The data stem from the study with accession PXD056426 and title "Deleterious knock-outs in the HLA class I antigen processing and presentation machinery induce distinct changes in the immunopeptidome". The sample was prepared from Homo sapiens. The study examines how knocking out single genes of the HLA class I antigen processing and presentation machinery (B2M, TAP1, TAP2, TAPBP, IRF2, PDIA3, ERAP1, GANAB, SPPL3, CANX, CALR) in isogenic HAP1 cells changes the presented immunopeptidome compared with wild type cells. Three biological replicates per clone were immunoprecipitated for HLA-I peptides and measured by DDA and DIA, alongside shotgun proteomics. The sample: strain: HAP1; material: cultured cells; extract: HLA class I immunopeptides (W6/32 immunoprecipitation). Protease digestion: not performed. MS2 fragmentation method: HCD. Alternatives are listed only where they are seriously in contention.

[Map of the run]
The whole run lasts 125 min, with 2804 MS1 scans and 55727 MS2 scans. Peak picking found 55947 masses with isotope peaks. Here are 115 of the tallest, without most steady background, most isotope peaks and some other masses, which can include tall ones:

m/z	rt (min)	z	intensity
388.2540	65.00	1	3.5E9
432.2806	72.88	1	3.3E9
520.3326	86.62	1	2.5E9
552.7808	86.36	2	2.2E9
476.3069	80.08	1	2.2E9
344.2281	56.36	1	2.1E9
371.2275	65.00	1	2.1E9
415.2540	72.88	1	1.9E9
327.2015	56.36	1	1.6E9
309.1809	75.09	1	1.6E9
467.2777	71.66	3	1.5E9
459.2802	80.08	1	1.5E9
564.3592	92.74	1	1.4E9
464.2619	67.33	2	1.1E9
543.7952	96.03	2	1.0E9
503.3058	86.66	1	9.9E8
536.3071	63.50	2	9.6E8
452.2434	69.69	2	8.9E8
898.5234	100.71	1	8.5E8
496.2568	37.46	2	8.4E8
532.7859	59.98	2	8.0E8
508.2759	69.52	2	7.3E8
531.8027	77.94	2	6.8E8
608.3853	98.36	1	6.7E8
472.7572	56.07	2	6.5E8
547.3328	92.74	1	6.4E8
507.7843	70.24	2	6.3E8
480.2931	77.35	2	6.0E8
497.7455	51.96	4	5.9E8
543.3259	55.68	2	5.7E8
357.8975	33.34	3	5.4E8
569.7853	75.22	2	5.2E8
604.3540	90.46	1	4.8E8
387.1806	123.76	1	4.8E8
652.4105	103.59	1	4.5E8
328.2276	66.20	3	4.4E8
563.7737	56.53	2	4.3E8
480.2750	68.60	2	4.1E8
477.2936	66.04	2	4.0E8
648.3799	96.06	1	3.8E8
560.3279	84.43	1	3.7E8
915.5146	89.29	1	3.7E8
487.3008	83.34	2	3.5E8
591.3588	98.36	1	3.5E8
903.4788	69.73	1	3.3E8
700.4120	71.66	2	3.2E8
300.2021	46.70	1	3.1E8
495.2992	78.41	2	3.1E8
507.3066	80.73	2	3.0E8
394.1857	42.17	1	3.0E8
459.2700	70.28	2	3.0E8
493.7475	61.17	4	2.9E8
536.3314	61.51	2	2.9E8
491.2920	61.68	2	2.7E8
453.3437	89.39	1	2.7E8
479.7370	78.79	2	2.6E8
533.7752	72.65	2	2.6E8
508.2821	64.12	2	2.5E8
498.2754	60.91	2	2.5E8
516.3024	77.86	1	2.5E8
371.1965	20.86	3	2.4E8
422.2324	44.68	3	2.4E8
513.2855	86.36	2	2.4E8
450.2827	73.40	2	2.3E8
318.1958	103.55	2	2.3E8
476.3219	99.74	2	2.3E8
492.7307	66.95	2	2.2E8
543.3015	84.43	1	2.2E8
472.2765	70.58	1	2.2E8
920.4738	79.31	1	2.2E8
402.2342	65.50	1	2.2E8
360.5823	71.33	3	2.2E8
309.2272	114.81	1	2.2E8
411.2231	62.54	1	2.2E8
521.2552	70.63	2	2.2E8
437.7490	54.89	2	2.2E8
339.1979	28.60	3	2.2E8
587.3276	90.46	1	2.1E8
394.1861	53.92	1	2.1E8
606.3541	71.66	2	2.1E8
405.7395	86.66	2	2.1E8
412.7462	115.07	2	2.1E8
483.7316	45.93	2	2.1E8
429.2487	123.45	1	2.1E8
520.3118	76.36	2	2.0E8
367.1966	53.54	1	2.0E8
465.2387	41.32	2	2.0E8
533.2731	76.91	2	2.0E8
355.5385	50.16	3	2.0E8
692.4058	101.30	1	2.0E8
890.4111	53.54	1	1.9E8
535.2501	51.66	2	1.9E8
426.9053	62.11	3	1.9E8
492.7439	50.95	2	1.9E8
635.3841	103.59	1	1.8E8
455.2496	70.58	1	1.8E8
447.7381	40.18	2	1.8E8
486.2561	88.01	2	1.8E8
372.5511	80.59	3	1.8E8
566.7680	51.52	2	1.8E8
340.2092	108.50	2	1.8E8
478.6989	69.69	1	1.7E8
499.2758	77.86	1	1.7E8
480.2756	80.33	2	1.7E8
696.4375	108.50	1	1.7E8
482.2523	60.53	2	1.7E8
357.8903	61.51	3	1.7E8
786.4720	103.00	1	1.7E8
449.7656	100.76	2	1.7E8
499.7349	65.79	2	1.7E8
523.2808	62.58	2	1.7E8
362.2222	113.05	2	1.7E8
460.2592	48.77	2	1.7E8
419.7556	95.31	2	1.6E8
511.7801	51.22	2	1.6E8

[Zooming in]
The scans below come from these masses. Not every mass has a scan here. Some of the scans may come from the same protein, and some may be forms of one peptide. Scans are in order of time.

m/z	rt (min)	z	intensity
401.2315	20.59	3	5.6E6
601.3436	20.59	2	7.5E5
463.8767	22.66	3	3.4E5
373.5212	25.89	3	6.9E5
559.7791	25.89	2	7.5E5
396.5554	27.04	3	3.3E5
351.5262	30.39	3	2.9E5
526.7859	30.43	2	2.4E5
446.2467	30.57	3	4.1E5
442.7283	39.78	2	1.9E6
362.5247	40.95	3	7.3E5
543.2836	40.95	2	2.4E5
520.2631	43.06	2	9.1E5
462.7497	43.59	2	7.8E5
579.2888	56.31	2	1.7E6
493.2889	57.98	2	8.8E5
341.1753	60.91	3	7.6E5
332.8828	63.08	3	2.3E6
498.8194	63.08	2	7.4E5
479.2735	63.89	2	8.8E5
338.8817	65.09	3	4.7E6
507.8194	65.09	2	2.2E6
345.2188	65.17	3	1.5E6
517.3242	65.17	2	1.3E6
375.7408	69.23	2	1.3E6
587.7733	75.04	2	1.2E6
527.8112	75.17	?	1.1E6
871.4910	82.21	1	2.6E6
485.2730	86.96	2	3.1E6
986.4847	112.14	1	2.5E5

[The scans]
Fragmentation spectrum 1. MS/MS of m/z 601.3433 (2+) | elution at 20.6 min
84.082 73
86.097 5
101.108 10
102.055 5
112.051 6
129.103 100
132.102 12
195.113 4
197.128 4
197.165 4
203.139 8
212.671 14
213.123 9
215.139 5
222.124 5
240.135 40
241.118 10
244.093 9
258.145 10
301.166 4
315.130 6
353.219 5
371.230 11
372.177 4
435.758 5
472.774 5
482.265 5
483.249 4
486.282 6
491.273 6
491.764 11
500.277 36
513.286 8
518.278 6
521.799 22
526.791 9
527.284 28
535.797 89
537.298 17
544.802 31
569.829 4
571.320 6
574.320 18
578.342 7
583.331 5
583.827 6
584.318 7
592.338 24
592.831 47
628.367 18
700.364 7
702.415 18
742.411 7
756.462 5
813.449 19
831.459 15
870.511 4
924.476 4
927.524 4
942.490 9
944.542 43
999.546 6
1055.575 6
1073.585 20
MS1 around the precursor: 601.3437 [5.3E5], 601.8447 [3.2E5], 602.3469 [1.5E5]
Top hit: KELEKKNEAL
How sure: high
From: Cyclic AMP-dependent transcription factor ATF-4 (ATF4, P18848)
What each peak is: 132.102 y1, 203.139 y2, 574.320 y5, 702.415 y6, 831.459 y7, 944.542 y8, 472.774 y8²⁺, 1073.585 y9, 537.298 y9²⁺, 258.145 b2, 371.230 b3, 500.277 b4, 628.367 b5, 756.462 b6, 870.511 b7, 435.758 b7²⁺, 999.546 b8, 535.797 b9²⁺, 813.449 y7-H2O, 927.524 y8-NH3, 1055.575 y9-H2O, 240.135 b2-H2O, 241.118 b2-NH3, 353.219 b3-H2O, 482.265 b4-H2O, 483.249 b4-NH3, 491.273 b8-H2O²⁺, 491.764 b8-NH3²⁺, 526.791 b9-H2O²⁺, 527.284 b9-NH3²⁺, 101.108 a1, 592.338 precursor-H2O²⁺, 592.831 precursor-NH3²⁺, 244.093 int(NE), 315.130 int(NEA), 372.177 int(ELE), 84.082 imm K-NH3, 86.097 imm L/I, 102.055 imm E

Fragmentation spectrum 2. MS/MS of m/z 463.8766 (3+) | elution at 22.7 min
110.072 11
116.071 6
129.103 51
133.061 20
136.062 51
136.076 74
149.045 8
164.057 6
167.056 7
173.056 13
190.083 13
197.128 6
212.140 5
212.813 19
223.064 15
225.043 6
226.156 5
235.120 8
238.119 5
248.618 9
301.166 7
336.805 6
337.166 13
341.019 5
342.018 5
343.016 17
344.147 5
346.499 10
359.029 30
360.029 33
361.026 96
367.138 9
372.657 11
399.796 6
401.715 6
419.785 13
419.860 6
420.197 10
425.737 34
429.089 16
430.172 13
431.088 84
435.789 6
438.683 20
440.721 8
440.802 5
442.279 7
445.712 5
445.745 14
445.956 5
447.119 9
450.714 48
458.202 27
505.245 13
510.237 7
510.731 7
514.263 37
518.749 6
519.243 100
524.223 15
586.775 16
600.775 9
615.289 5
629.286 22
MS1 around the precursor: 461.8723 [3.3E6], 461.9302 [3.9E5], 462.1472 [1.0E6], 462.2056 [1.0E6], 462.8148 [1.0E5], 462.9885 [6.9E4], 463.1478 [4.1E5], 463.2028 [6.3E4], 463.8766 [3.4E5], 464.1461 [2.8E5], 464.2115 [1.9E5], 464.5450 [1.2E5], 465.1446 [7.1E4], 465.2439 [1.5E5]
Top hit: RELDDRDHYGN
How sure: high
From: DNA-directed RNA polymerase II subunit RPB2 (POLR2B, P30876)
What each peak is: 133.061 y1, 190.083 y2, 438.683 y7²⁺, 514.263 b4, 629.286 b5, 450.714 b7²⁺, 519.243 b8²⁺, 600.775 b9²⁺, 173.056 y2-NH3, 372.657 y6-NH3²⁺, 430.172 y7-NH3²⁺, 510.237 b8-H2O²⁺, 510.731 b8-NH3²⁺, 458.202 precursor-NH3³⁺, 344.147 int(LDD), 524.223 int(DRDH), 110.072 imm H, 136.076 imm Y

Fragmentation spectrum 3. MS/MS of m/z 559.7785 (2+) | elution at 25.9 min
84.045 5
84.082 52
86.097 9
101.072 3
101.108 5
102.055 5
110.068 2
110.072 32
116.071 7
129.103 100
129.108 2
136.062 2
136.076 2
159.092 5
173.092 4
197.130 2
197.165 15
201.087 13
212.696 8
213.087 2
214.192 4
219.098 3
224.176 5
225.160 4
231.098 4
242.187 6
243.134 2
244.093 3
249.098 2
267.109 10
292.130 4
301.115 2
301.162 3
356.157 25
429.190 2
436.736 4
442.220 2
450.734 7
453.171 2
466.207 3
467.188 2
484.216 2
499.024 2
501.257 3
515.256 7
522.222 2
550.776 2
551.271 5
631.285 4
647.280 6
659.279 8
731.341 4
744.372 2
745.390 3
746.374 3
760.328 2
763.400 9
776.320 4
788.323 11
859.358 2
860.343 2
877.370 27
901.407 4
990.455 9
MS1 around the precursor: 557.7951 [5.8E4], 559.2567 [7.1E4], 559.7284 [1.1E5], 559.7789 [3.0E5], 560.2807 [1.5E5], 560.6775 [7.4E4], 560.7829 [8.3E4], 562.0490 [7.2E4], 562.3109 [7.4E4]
Top hit: KITEYQHEA
How sure: high
From: Integrator complex subunit 13 (INTS13, Q9NVM9)
What each peak is: 219.098 y2, 356.157 y3, 484.216 y4, 647.280 y5, 776.320 y6, 877.370 y7, 990.455 y8, 242.187 b2, 763.400 b6, 450.734 b7²⁺, 515.256 b8²⁺, 201.087 y2-H2O, 466.207 y4-H2O, 467.188 y4-NH3, 859.358 y7-H2O, 860.343 y7-NH3, 224.176 b2-H2O, 225.160 b2-NH3, 745.390 b6-H2O, 746.374 b6-NH3, 442.220 b7-NH3²⁺, 101.108 a1, 214.192 a2, 550.776 precursor-H2O²⁺, 213.087 int(TE-H2O), 231.098 int(TE), 249.098 int(HE-H2O), 267.109 int(HE), 292.130 int(YQ), 429.190 int(YQH), 522.222 int(TEYQ), 84.045 imm E-H2O, 84.082 imm K-NH3, 86.097 imm L/I, 101.072 imm Q, 102.055 imm E, 110.072 imm H, 136.076 imm Y

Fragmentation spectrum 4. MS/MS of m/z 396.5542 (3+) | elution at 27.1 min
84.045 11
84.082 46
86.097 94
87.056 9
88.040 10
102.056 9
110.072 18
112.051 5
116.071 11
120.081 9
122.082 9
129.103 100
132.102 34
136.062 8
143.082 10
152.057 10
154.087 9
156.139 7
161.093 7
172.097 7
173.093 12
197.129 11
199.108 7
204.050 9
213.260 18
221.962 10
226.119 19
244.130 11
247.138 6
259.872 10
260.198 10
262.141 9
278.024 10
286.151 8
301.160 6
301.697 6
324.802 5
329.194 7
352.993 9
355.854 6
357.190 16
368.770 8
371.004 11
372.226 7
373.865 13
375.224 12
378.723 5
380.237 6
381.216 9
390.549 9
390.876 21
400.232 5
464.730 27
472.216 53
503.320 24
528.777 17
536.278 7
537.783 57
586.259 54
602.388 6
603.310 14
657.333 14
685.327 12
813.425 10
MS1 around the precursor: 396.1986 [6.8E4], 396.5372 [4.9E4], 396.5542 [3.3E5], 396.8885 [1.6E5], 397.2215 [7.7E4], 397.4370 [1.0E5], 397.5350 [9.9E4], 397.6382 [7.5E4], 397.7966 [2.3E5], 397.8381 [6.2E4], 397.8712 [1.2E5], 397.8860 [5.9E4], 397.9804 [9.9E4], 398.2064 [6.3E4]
Top hit: READNVKDKL
How sure: fairly high
From: Protein canopy homolog 2 (CNPY2, Q9Y2B0)
What each peak is: 132.102 y1, 260.198 y2, 375.224 y3, 503.320 y4, 602.388 y5, 301.697 y5²⁺, 286.151 b2, 357.190 b3, 472.216 b4, 586.259 b5, 685.327 b6, 813.425 b7, 464.730 b8²⁺, 528.777 b9²⁺, 329.194 a3, 657.333 a6, 390.549 precursor-H2O³⁺, 390.876 precursor-NH3³⁺, 244.130 int(KD), 372.226 int(KDK), 84.045 imm E-H2O, 84.082 imm K-NH3, 86.097 imm L/I, 87.056 imm N, 88.040 imm D, 102.056 imm E

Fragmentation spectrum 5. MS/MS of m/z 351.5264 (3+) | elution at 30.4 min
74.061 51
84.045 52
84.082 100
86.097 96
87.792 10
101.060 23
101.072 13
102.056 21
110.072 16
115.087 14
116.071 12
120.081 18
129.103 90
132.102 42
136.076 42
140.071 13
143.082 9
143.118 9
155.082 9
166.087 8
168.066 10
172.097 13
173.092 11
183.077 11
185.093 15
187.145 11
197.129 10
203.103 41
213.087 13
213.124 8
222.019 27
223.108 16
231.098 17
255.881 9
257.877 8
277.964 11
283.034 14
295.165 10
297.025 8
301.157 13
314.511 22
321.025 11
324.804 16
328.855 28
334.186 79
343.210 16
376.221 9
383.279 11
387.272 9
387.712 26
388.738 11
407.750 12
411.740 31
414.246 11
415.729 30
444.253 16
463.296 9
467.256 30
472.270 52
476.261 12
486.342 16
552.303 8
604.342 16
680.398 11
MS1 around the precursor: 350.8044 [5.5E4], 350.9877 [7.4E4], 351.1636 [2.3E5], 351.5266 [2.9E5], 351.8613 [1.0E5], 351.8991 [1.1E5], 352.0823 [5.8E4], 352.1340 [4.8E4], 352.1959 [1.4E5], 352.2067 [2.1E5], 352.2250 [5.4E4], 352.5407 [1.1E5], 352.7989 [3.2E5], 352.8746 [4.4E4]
Top hit: TEAAKKEYL
How sure: high
From: TOX high mobility group box family member 4 (TOX4, O94842) (or a close relative)
What each peak is: 132.102 y1, 295.165 y2, 552.303 y4, 680.398 y5, 376.221 y6²⁺, 411.740 y7²⁺, 476.261 y8²⁺, 231.098 b2, 467.256 y8-H2O²⁺, 213.087 b2-H2O, 74.061 a1, 203.103 a2, 84.045 imm E-H2O, 84.082 imm K-NH3, 86.097 imm L/I, 102.056 imm E, 136.076 imm Y

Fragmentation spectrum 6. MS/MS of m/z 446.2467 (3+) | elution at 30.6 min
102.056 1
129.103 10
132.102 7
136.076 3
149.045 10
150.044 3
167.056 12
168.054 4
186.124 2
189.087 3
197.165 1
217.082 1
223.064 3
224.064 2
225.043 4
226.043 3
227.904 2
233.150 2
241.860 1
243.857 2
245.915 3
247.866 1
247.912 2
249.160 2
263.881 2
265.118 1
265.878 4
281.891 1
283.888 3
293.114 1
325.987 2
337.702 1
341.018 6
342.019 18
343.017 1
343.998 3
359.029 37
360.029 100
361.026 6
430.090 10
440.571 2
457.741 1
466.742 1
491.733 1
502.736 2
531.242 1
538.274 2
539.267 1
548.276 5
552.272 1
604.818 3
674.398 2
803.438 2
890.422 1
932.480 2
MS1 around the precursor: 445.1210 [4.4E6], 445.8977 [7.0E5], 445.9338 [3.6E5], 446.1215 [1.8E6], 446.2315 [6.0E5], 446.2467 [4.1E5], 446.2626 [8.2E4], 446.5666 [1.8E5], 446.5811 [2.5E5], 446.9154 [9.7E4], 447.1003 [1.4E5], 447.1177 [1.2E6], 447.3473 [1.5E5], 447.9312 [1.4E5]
Top hit: KLYEEGSNKRL
How sure: fairly high
From: Proteasome subunit alpha type-3 (PSMA3, P25788)
What each peak is: 132.102 y1, 674.398 y6, 337.702 y6²⁺, 803.438 y7, 932.480 y8, 466.742 y8²⁺, 548.276 y9²⁺, 604.818 y10²⁺, 457.741 y8-H2O²⁺, 539.267 y9-H2O²⁺, 440.571 precursor-NH3³⁺, 102.056 imm E, 136.076 imm Y

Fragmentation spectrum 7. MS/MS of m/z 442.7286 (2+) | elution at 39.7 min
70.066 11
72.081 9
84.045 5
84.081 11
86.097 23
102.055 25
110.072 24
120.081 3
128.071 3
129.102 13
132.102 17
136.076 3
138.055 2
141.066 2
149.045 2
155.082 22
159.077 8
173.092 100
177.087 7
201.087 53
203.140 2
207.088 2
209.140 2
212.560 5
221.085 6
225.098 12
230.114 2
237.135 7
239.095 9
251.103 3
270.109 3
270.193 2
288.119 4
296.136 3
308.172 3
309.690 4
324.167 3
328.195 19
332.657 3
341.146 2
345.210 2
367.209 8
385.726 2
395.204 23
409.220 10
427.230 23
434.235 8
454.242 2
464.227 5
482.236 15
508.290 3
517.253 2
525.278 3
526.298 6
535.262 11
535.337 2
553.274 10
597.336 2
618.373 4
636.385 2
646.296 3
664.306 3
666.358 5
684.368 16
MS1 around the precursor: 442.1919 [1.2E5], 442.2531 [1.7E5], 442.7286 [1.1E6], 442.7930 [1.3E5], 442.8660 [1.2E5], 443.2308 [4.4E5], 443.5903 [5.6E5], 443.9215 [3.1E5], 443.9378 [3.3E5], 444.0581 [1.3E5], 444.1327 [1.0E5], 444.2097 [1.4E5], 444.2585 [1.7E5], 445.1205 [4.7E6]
Top hit: AEASVHLSA
How sure: medium
Competing matches: AESAVHLSA [very low]
Two adjacent residues could be the other way round.
From: Leucine-rich repeat-containing protein 31 (LRRC31, Q6UY01), if the peptide is right
What each peak is for the first candidate: 177.087 y2, 427.230 y4, 526.298 y5, 684.368 y7, 201.087 b2, 159.077 y2-H2O, 409.220 y4-H2O, 508.290 y5-H2O, 666.358 y7-H2O, 341.146 b4-H2O, 173.092 a2, 209.140 int(VH-CO), 237.135 int(VH), 270.109 int(EAS-H2O), 288.119 int(EAS), 324.167 int(SVH), 395.204 int(ASVH), 72.081 imm V, 84.045 imm E-H2O, 86.097 imm L/I, 102.055 imm E, 110.072 imm H

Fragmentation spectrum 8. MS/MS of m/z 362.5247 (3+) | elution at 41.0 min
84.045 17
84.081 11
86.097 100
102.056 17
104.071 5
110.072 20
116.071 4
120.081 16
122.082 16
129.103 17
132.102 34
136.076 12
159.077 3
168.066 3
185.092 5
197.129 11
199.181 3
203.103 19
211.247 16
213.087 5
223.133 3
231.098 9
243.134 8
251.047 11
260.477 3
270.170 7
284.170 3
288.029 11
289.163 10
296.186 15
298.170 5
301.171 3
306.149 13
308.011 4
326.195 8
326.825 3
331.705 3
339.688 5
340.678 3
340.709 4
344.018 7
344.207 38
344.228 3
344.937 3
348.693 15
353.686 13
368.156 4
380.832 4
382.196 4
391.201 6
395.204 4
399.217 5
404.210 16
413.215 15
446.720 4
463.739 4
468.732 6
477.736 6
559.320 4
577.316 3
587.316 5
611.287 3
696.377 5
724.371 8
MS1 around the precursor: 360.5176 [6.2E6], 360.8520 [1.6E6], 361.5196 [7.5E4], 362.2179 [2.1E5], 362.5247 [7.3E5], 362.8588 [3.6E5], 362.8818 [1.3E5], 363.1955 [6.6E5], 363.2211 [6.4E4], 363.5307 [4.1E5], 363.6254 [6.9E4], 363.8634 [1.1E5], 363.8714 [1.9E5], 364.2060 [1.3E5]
Top hit: TEHSRITEL
How sure: high
From: tRNA (guanine(37)-N(1))-methyltransferase (TRMT5, Q32P41)
What each peak is: 132.102 y1, 231.098 b2, 368.156 b3, 611.287 b5, 306.149 b5²⁺, 724.371 b6, 413.215 b7²⁺, 477.736 b8²⁺, 243.134 y2-H2O, 213.087 b2-H2O, 353.686 b6-H2O²⁺, 404.210 b7-H2O²⁺, 468.732 b8-H2O²⁺, 203.103 a2, 696.377 a6, 84.045 imm E-H2O, 86.097 imm L/I, 102.056 imm E, 110.072 imm H

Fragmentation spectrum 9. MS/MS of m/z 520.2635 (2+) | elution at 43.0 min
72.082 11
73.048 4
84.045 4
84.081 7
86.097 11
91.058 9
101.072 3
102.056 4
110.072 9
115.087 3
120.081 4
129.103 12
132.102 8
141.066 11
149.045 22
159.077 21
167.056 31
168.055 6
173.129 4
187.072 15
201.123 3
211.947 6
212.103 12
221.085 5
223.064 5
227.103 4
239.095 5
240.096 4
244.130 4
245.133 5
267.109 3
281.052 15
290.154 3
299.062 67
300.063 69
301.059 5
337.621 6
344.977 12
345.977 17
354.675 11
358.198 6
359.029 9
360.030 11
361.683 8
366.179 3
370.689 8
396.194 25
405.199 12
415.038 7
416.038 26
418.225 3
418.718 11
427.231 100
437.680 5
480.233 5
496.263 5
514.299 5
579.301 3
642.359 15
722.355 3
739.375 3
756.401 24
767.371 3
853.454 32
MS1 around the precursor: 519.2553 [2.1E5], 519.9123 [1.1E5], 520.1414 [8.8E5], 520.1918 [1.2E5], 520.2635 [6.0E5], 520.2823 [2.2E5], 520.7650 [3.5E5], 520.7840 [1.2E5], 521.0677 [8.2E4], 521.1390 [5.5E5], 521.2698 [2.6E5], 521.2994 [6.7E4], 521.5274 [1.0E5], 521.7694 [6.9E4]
Top hit: GEPNQRPEL
How sure: high
From: Dystroglycan 1 (DAG1, Q14118)
What each peak is: 132.102 y1, 358.198 y3, 514.299 y4, 642.359 y5, 756.401 y6, 853.454 y7, 427.231 y7²⁺, 187.072 b2, 739.375 y6-NH3, 418.225 y7-H2O²⁺, 418.718 y7-NH3²⁺, 159.077 a2, 496.263 int(PNQR), 722.355 int(PNQRPE), 84.045 imm E-H2O, 86.097 imm L/I, 101.072 imm Q, 102.056 imm E

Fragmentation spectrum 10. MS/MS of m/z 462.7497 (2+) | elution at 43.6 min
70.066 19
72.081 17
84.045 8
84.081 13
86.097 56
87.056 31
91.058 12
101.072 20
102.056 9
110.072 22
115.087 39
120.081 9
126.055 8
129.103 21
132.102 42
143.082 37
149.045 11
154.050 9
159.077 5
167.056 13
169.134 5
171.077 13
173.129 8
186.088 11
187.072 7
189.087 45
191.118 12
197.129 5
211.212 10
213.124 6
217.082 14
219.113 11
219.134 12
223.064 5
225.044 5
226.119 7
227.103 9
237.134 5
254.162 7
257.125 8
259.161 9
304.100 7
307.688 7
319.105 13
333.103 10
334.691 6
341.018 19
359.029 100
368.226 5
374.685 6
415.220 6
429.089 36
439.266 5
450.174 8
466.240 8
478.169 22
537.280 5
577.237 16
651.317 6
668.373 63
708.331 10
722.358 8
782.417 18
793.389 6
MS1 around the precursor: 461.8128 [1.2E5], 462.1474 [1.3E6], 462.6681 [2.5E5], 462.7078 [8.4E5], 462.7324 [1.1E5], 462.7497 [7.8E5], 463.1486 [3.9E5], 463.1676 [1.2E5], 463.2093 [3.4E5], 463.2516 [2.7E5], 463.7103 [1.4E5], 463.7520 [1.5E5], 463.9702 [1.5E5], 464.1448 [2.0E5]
Top hit: AANPRPDAL
How sure: high
From: Insulin gene enhancer protein ISL-1 (ISL1, P61371) (or a close relative)
What each peak is: 132.102 y1, 415.220 y4, 668.373 y6, 334.691 y6²⁺, 782.417 y7, 143.082 b2, 257.125 b3, 722.358 b7, 115.087 a2, 466.240 int(PRPD), 537.280 int(PRPDA), 70.066 imm P, 86.097 imm L/I, 87.056 imm N

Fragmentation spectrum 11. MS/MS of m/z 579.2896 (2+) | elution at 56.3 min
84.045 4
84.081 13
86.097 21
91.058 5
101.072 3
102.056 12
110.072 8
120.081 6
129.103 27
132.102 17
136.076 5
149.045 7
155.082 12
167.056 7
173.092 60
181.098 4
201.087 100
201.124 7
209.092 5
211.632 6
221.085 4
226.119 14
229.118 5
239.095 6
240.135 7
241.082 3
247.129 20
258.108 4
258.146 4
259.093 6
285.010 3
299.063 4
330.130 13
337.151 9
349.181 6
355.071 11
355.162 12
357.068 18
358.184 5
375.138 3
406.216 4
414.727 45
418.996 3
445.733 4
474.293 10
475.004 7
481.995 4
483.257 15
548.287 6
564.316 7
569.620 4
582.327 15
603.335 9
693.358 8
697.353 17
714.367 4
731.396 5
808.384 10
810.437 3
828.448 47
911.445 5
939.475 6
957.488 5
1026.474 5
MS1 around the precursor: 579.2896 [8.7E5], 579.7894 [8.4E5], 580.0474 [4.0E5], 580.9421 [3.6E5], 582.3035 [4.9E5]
Top hit: AEEPQEKVDL
How sure: high
From: Nuclear autoantigenic sperm protein (NASP, P49321)
What each peak is: 132.102 y1, 247.129 y2, 474.293 y4, 603.335 y5, 731.396 y6, 828.448 y7, 414.727 y7²⁺, 957.488 y8, 201.087 b2, 330.130 b3, 911.445 b8, 1026.474 b9, 229.118 y2-H2O, 714.367 y6-NH3, 810.437 y7-H2O, 406.216 y7-NH3²⁺, 939.475 y8-H2O, 173.092 a2, 226.119 int(PQ), 240.135 int(EK-H2O), 241.082 int(EE-H2O), 258.108 int(QE), 258.146 int(EK), 259.093 int(EE), 337.151 int(EPQ-H2O), 355.162 int(EPQ), 483.257 int(PQEK), 582.327 int(PQEKV), 697.353 int(PQEKVD), 84.045 imm E-H2O, 84.081 imm K-NH3, 86.097 imm L/I, 101.072 imm Q, 102.056 imm E

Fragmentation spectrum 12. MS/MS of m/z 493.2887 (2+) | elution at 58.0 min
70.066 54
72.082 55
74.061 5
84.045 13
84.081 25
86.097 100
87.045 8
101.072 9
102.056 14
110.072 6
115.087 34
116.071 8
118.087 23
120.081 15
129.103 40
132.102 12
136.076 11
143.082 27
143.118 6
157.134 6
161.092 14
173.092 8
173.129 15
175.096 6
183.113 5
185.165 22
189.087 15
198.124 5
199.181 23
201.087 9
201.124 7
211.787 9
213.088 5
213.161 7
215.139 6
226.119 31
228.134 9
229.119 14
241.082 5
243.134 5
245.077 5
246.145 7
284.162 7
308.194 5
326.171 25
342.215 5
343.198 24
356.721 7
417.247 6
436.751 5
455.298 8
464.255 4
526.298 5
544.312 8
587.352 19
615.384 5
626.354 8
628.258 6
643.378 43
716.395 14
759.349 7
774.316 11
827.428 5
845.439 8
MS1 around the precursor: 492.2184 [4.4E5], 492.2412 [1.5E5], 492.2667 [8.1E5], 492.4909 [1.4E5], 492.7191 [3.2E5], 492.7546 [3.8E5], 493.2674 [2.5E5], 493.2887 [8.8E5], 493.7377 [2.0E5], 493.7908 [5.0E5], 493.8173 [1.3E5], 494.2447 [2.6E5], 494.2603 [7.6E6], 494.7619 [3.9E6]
Top hit: STLKNVPQV
How sure: high
From: Nuclear pore complex protein Nup214 (NUP214, P35658)
What each peak is: 118.087 y1, 246.145 y2, 343.198 y3, 189.087 b2, 544.312 b5, 643.378 b6, 228.134 y2-H2O, 229.119 y2-NH3, 326.171 y3-NH3, 284.162 b3-H2O, 526.298 b5-H2O, 626.354 b6-NH3, 161.092 a2, 615.384 a6, 198.124 int(PQ-CO), 215.139 int(TL), 226.119 int(PQ), 342.215 int(KNV), 455.298 int(LKNV), 70.066 imm P, 72.082 imm V, 74.061 imm T, 84.045 imm Q-NH3, 84.081 imm K-NH3, 86.097 imm L/I, 101.072 imm Q
Probable second peptide in the scan: AAEEGLREL (2+, m/z 494.26): 132.102 y1, 143.082 b2, 417.247 y3, 587.352 y5, 716.395 y6, 845.439 y7

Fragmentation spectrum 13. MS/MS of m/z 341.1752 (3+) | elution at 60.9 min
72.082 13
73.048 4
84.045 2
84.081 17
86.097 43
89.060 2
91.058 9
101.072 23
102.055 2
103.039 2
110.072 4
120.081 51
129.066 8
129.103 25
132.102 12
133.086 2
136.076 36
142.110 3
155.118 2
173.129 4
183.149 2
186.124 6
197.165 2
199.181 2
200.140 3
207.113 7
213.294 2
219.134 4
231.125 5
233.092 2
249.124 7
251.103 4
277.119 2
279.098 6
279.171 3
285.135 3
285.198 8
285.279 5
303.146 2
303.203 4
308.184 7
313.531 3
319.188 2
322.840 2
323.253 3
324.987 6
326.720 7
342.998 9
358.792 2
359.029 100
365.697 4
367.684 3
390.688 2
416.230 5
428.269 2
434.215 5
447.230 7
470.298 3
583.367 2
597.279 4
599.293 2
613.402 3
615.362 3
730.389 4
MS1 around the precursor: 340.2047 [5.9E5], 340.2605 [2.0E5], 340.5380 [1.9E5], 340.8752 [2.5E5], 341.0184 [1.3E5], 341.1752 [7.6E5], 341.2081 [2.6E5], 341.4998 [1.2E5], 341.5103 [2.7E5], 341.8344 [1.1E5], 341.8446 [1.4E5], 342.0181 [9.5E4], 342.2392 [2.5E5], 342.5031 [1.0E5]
Top hit: GAYDAKHFL
How sure: high
From: COP9 signalosome complex subunit 3 (COPS3, Q9UNS2)
What each peak is: 132.102 y1, 279.171 y2, 416.230 y3, 615.362 y5, 308.184 y5²⁺, 730.389 y6, 365.697 y6²⁺, 447.230 y7²⁺, 129.066 b2, 101.072 a2, 84.081 imm K-NH3, 86.097 imm L/I, 110.072 imm H, 120.081 imm F, 136.076 imm Y

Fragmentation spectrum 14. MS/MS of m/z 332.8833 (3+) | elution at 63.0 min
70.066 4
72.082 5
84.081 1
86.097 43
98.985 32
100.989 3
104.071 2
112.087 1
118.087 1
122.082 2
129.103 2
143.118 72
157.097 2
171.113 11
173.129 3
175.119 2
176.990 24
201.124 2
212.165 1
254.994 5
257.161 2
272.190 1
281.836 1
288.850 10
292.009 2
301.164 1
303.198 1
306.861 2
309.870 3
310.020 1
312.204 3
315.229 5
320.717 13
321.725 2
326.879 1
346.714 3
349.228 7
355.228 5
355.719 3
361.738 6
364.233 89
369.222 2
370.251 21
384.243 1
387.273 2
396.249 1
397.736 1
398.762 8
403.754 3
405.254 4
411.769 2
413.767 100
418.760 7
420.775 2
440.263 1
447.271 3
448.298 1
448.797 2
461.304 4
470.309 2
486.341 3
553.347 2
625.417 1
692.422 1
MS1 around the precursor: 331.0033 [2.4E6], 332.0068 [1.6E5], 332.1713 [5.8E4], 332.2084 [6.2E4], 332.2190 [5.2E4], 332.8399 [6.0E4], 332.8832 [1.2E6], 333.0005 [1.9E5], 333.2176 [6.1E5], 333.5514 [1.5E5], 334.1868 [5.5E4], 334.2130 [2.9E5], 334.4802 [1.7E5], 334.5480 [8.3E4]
Top hit: GLSPRVIRV
How sure: high
From: Insulin gene enhancer protein ISL-1 (ISL1, P61371) (or a close relative)
What each peak is: 118.087 y1, 387.273 y3, 486.341 y4, 321.725 y5²⁺, 370.251 y6²⁺, 413.767 y7²⁺, 470.309 y8²⁺, 171.113 b2, 257.161 y2-NH3, 625.417 y5-NH3, 361.738 y6-NH3²⁺, 405.254 y7-NH3²⁺, 461.304 y8-H2O²⁺, 143.118 a2, 326.879 precursor-H2O³⁺, 173.129 int(LS-CO), 201.124 int(LS), 440.263 int(SPRV), 70.066 imm P, 72.082 imm V, 86.097 imm L/I, 112.087 imm R-NH3

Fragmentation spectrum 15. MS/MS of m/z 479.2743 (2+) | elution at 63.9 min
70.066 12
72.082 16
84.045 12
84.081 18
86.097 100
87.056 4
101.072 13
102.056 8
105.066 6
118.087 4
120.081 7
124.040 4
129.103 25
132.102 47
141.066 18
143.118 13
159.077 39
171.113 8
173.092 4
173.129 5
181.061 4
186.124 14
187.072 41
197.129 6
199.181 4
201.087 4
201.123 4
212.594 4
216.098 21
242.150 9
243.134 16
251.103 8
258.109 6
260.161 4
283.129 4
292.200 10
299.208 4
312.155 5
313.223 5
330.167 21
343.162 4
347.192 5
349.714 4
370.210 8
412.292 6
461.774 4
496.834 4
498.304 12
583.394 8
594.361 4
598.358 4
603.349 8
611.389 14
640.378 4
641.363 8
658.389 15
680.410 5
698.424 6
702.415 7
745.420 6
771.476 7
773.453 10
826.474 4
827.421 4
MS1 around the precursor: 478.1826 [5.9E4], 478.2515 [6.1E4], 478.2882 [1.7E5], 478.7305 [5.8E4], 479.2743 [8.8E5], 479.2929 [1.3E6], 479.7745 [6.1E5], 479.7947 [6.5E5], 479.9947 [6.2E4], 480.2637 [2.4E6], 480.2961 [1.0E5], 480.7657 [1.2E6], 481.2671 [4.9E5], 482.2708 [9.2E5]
Top hit: GELGKINNL
How sure: high
From: Arginine-hydroxylase NDUFAF5, mitochondrial (NDUFAF5, Q5TEU4)
What each peak is: 132.102 y1, 658.389 y6, 771.476 y7, 187.072 b2, 598.358 b6, 343.162 y3-NH3, 641.363 y6-NH3, 159.077 a2, 299.208 int(LGK), 412.292 int(LGKI), 84.045 imm E-H2O, 84.081 imm K-NH3, 86.097 imm L/I, 87.056 imm N, 102.056 imm E
Probable second peptide in the scan: GEAVDRSLL (2+, m/z 480.26): 258.109 b3, 603.349 y5, 702.415 y6, 773.453 y7

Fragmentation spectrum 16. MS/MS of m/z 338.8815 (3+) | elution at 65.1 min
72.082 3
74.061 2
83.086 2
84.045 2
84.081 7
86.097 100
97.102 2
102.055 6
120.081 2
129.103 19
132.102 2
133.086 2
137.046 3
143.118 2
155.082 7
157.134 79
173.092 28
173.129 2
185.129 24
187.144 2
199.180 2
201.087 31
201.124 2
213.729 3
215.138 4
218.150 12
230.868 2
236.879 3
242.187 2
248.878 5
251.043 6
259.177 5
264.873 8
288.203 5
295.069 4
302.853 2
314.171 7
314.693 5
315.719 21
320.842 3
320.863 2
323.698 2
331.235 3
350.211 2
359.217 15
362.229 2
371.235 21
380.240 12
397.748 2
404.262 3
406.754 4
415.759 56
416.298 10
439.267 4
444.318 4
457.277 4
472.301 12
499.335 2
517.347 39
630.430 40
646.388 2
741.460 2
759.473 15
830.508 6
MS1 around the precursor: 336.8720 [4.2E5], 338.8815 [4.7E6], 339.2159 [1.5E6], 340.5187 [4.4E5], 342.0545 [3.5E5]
Top hit: ALAELTKRL
How sure: high
From: Superkiller complex protein 2 (SKIC2, Q15477)
What each peak is: 132.102 y1, 288.203 y2, 416.298 y3, 517.347 y4, 259.177 y4²⁺, 630.430 y5, 315.719 y5²⁺, 759.473 y6, 380.240 y6²⁺, 830.508 y7, 415.759 y7²⁺, 472.301 y8²⁺, 185.129 b2, 499.335 y4-H2O, 741.460 y6-H2O, 371.235 y6-H2O²⁺, 406.754 y7-H2O²⁺, 157.134 a2, 173.092 int(AE-CO), 187.144 int(LT-CO), 201.087 int(AE), 215.138 int(LT), 314.171 int(LAE), 74.061 imm T, 84.045 imm E-H2O, 84.081 imm K-NH3, 86.097 imm L/I, 102.055 imm E

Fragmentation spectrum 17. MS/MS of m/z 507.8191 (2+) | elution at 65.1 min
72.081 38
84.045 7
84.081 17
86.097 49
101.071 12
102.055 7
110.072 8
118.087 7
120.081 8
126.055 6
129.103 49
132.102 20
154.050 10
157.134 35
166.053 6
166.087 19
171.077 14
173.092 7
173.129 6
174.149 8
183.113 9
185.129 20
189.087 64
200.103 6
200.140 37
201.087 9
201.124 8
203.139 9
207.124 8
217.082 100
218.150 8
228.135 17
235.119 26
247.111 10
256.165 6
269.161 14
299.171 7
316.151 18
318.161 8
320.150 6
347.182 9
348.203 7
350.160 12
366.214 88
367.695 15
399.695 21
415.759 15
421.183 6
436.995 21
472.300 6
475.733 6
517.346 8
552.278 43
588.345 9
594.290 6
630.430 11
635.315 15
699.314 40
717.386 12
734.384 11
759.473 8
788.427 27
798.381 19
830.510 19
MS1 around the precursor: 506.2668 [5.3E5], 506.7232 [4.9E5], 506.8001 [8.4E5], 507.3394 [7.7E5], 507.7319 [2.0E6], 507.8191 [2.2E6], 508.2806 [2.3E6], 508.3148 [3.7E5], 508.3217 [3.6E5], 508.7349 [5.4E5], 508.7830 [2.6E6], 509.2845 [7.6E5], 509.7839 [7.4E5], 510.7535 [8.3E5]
The same neutral mass as scan 16, in a different charge state and at about the same time. Shared peaks include scan 16's b2, y1, y4, y5, y6, y7, y7²⁺ and y8²⁺.
Top hit: ALAELTKRL
How sure: high
From: Superkiller complex protein 2 (SKIC2, Q15477)
What each peak is: 132.102 y1, 517.346 y4, 630.430 y5, 759.473 y6, 830.510 y7, 415.759 y7²⁺, 472.300 y8²⁺, 185.129 b2, 256.165 b3, 157.134 a2, 84.045 imm E-H2O, 84.081 imm K-NH3, 86.097 imm L/I, 102.055 imm E
Probable second peptide in the scan: SEVM[Oxidation]GEPHL (2+, m/z 507.73): 217.082 b2, 269.161 y2, 316.151 b3, 366.214 y3, 552.278 y5, 699.314 y6, 798.381 y7

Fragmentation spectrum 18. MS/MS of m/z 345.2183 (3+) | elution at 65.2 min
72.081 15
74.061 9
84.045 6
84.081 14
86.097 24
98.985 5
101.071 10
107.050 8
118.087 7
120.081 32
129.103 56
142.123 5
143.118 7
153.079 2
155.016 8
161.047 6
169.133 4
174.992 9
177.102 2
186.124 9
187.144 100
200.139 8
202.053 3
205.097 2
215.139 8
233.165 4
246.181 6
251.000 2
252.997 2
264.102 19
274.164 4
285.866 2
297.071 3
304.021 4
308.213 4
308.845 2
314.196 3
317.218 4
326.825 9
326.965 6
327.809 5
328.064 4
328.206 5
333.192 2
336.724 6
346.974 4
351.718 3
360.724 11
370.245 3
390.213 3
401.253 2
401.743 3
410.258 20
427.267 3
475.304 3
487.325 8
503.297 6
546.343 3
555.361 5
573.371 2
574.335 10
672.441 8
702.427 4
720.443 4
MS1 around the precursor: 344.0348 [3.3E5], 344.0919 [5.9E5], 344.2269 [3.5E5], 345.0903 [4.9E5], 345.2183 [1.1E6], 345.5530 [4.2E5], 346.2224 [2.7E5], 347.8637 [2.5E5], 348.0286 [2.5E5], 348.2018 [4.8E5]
Top hit: TIFGKGIAKV
How sure: high
From: Potassium channel subfamily K member 2 (KCNK2, O95069)
What each peak is: 118.087 y1, 246.181 y2, 317.218 y3, 487.325 y5, 308.213 y6²⁺, 672.441 y7, 336.724 y7²⁺, 410.258 y8²⁺, 215.139 b2, 274.164 b5²⁺, 401.743 y8-NH3²⁺, 74.061 a1, 187.144 a2, 177.102 int(FG-CO), 186.124 int(GK), 200.139 int(AK), 205.097 int(FG), 333.192 int(FGK), 370.245 int(KGIA), 390.213 int(FGKG), 72.081 imm V, 84.081 imm K-NH3, 86.097 imm L/I, 120.081 imm F

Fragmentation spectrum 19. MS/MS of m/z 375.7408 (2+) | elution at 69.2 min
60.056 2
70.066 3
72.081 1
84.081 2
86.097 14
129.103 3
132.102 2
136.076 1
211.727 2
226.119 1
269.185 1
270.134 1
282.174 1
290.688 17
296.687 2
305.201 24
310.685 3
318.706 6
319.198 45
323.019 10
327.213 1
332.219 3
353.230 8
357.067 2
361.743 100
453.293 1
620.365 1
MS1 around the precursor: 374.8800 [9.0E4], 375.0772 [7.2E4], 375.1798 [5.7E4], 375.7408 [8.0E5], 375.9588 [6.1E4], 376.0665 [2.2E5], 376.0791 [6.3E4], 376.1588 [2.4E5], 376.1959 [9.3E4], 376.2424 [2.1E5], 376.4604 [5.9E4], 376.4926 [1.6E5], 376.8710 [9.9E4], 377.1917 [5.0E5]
Top hit: no peptide assigned

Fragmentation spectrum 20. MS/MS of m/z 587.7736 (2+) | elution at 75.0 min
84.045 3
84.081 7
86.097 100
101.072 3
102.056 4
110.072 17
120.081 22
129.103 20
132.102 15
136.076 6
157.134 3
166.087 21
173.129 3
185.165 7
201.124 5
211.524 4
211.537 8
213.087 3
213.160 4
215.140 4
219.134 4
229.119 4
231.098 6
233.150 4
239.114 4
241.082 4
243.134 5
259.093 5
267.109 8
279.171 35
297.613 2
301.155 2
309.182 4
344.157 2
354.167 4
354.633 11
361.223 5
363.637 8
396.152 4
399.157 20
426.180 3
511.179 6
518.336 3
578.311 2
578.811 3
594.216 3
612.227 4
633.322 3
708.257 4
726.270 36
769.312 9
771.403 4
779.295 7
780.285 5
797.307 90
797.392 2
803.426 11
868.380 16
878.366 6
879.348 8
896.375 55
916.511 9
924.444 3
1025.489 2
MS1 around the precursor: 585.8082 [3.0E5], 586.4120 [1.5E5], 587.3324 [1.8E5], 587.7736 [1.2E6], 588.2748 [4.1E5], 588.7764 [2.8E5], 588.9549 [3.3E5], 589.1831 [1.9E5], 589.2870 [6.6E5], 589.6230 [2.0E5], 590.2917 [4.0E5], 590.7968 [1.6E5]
Top hit: HEEDTNAVIF
How sure: high
From: Origin recognition complex subunit 2 (ORC2, Q13416)
What each peak is: 166.087 y1, 279.171 y2, 267.109 b2, 396.152 b3, 511.179 b4, 612.227 b5, 726.270 b6, 363.637 b6²⁺, 797.307 b7, 399.157 b7²⁺, 896.375 b8, 594.216 b5-H2O, 297.613 b5-H2O²⁺, 708.257 b6-H2O, 354.633 b6-H2O²⁺, 779.295 b7-H2O, 780.285 b7-NH3, 878.366 b8-H2O, 879.348 b8-NH3, 239.114 a2, 769.312 a7, 868.380 a8, 185.165 int(VI-CO), 213.160 int(VI), 231.098 int(EE-CO), 241.082 int(EE-H2O), 259.093 int(EE), 84.045 imm E-H2O, 86.097 imm L/I, 102.056 imm E, 110.072 imm H, 120.081 imm F

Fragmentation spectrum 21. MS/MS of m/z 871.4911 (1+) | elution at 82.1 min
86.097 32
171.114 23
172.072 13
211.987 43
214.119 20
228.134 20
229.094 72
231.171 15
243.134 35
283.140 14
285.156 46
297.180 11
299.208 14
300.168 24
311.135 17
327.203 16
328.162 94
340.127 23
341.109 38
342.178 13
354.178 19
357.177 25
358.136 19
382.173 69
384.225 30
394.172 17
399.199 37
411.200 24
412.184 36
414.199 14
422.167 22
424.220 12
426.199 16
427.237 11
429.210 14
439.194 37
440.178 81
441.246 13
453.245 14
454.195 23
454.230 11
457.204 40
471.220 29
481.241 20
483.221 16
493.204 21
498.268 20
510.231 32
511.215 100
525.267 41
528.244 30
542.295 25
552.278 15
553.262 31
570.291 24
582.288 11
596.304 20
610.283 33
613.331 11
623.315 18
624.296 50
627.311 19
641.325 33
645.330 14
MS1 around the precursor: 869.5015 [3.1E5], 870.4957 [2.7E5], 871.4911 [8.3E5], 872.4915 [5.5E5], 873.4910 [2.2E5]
Top hit: IENGGVAVL
How sure: fairly high
Competing matches: VGAENVAIV [very low]
Another sequence also explains some of the peaks.
From: Apoptosis-inducing factor 1, mitochondrial (AIFM1, O95831)
What each peak is for the first candidate: 231.171 y2, 243.134 b2, 357.177 b3, 414.199 b4, 471.220 b5, 570.291 b6, 641.325 b7, 454.195 b5-NH3, 552.278 b6-H2O, 553.262 b6-NH3, 623.315 b7-H2O, 624.296 b7-NH3, 542.295 a6, 613.331 a7, 86.097 imm L/I

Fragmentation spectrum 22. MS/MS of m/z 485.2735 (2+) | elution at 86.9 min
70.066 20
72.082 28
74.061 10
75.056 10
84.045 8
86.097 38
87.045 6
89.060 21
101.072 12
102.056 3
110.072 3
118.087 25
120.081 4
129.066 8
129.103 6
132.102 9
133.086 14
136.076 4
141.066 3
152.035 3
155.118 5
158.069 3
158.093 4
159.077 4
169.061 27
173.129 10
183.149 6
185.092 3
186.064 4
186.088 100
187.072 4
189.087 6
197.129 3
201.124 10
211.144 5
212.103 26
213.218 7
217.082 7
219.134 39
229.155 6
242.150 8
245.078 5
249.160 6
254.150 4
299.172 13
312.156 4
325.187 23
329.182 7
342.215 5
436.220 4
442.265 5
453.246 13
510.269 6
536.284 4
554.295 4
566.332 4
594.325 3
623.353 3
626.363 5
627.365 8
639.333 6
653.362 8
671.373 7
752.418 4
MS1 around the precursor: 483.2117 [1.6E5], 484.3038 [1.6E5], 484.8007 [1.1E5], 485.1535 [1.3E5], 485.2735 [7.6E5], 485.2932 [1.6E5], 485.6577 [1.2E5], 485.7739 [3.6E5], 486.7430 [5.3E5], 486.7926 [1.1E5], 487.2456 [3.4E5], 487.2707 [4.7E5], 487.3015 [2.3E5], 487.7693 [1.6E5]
Top hit: GQLPNLQTV
How sure: fairly high
From: Transcription factor Sp3 (SP3, Q02447)
What each peak is: 118.087 y1, 219.134 y2, 671.373 y6, 186.088 b2, 299.172 b3, 510.269 b5, 623.353 b6, 201.124 y2-H2O, 329.182 y3-H2O, 442.265 y4-H2O, 653.362 y6-H2O, 169.061 b2-NH3, 158.093 a2, 183.149 int(LP-CO), 211.144 int(LP), 212.103 int(PN), 242.150 int(QL), 325.187 int(LPN), 453.246 int(QLPN), 554.295 int(PNLQT), 70.066 imm P, 72.082 imm V, 74.061 imm T, 84.045 imm Q-NH3, 86.097 imm L/I, 101.072 imm Q

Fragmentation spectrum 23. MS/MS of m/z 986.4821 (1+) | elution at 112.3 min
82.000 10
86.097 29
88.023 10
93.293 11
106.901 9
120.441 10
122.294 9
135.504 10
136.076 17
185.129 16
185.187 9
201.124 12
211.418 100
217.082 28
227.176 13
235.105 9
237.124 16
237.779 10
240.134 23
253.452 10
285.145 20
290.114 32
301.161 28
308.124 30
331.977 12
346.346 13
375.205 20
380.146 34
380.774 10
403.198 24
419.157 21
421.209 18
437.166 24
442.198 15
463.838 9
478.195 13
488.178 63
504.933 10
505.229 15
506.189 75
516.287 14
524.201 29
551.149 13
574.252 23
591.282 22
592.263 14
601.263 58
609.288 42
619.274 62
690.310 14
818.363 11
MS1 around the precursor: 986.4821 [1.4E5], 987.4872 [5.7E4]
Top hit: SEYGSIIAF
How sure: high
From: Nuclear pore complex protein Nup214 (NUP214, P35658)
What each peak is: 237.124 y2, 217.082 b2, 380.146 b3, 437.166 b4, 524.201 b5, 419.157 b4-H2O, 506.189 b5-H2O, 619.274 b6-H2O, 290.114 int(YGS-H2O), 308.124 int(YGS), 421.209 int(YGSI), 86.097 imm L/I, 136.076 imm Y

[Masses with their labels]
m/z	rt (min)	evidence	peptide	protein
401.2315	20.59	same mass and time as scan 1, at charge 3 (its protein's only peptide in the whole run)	KELEKKNEAL	ATF4 (rests on one peptide)
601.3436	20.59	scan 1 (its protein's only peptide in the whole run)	KELEKKNEAL	ATF4 (rests on one peptide)
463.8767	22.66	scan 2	RELDDRDHYGN	POLR2B
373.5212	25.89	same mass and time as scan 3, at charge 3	KITEYQHEA	INTS13
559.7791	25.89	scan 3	KITEYQHEA	INTS13
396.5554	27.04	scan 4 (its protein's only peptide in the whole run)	READNVKDKL	CNPY2 (rests on one peptide)
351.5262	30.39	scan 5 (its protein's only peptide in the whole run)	TEAAKKEYL	TOX4 (or a close relative) (rests on one peptide)
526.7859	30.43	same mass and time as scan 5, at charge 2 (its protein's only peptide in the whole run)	TEAAKKEYL	TOX4 (or a close relative) (rests on one peptide)
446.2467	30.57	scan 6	KLYEEGSNKRL	PSMA3
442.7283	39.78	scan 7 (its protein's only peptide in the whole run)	AEASVHLSA (uncertain)	LRRC31, if the peptide is right (rests on one peptide)
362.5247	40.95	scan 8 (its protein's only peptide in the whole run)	TEHSRITEL	TRMT5 (rests on one peptide)
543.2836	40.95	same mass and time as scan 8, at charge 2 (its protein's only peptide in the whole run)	TEHSRITEL	TRMT5 (rests on one peptide)
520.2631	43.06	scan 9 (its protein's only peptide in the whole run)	GEPNQRPEL	DAG1 (rests on one peptide)
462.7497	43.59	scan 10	AANPRPDAL	ISL1 (or a close relative)
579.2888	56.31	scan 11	AEEPQEKVDL	NASP
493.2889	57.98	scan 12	STLKNVPQV	NUP214
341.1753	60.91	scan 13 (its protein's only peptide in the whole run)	GAYDAKHFL	COPS3 (rests on one peptide)
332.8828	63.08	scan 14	GLSPRVIRV	ISL1 (or a close relative)
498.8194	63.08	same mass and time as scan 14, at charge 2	GLSPRVIRV	ISL1 (or a close relative)
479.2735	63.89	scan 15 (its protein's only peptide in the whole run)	GELGKINNL	NDUFAF5 (rests on one peptide)
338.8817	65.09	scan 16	ALAELTKRL	SKIC2
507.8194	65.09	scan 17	ALAELTKRL	SKIC2
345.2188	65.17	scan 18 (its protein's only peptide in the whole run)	TIFGKGIAKV	KCNK2 (rests on one peptide)
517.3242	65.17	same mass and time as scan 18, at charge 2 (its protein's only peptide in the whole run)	TIFGKGIAKV	KCNK2 (rests on one peptide)
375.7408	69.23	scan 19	no label	-
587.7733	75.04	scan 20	HEEDTNAVIF	ORC2
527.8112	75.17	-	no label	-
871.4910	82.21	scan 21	IENGGVAVL	AIFM1
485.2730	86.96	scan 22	GQLPNLQTV	SP3
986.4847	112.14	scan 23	SEYGSIIAF	NUP214

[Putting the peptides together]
- Scans 10 and 14: 2 peptides of Insulin gene enhancer protein ISL-1 (ISL1, P61371). These scans cover residues 201-209 and 219-227 of its 349 residues. Each could also come from a close relative.
- Scans 12 and 23: 2 peptides of Nuclear pore complex protein Nup214 (NUP214, P35658). These scans cover residues 114-122 and 1114-1122 of its 2090 residues.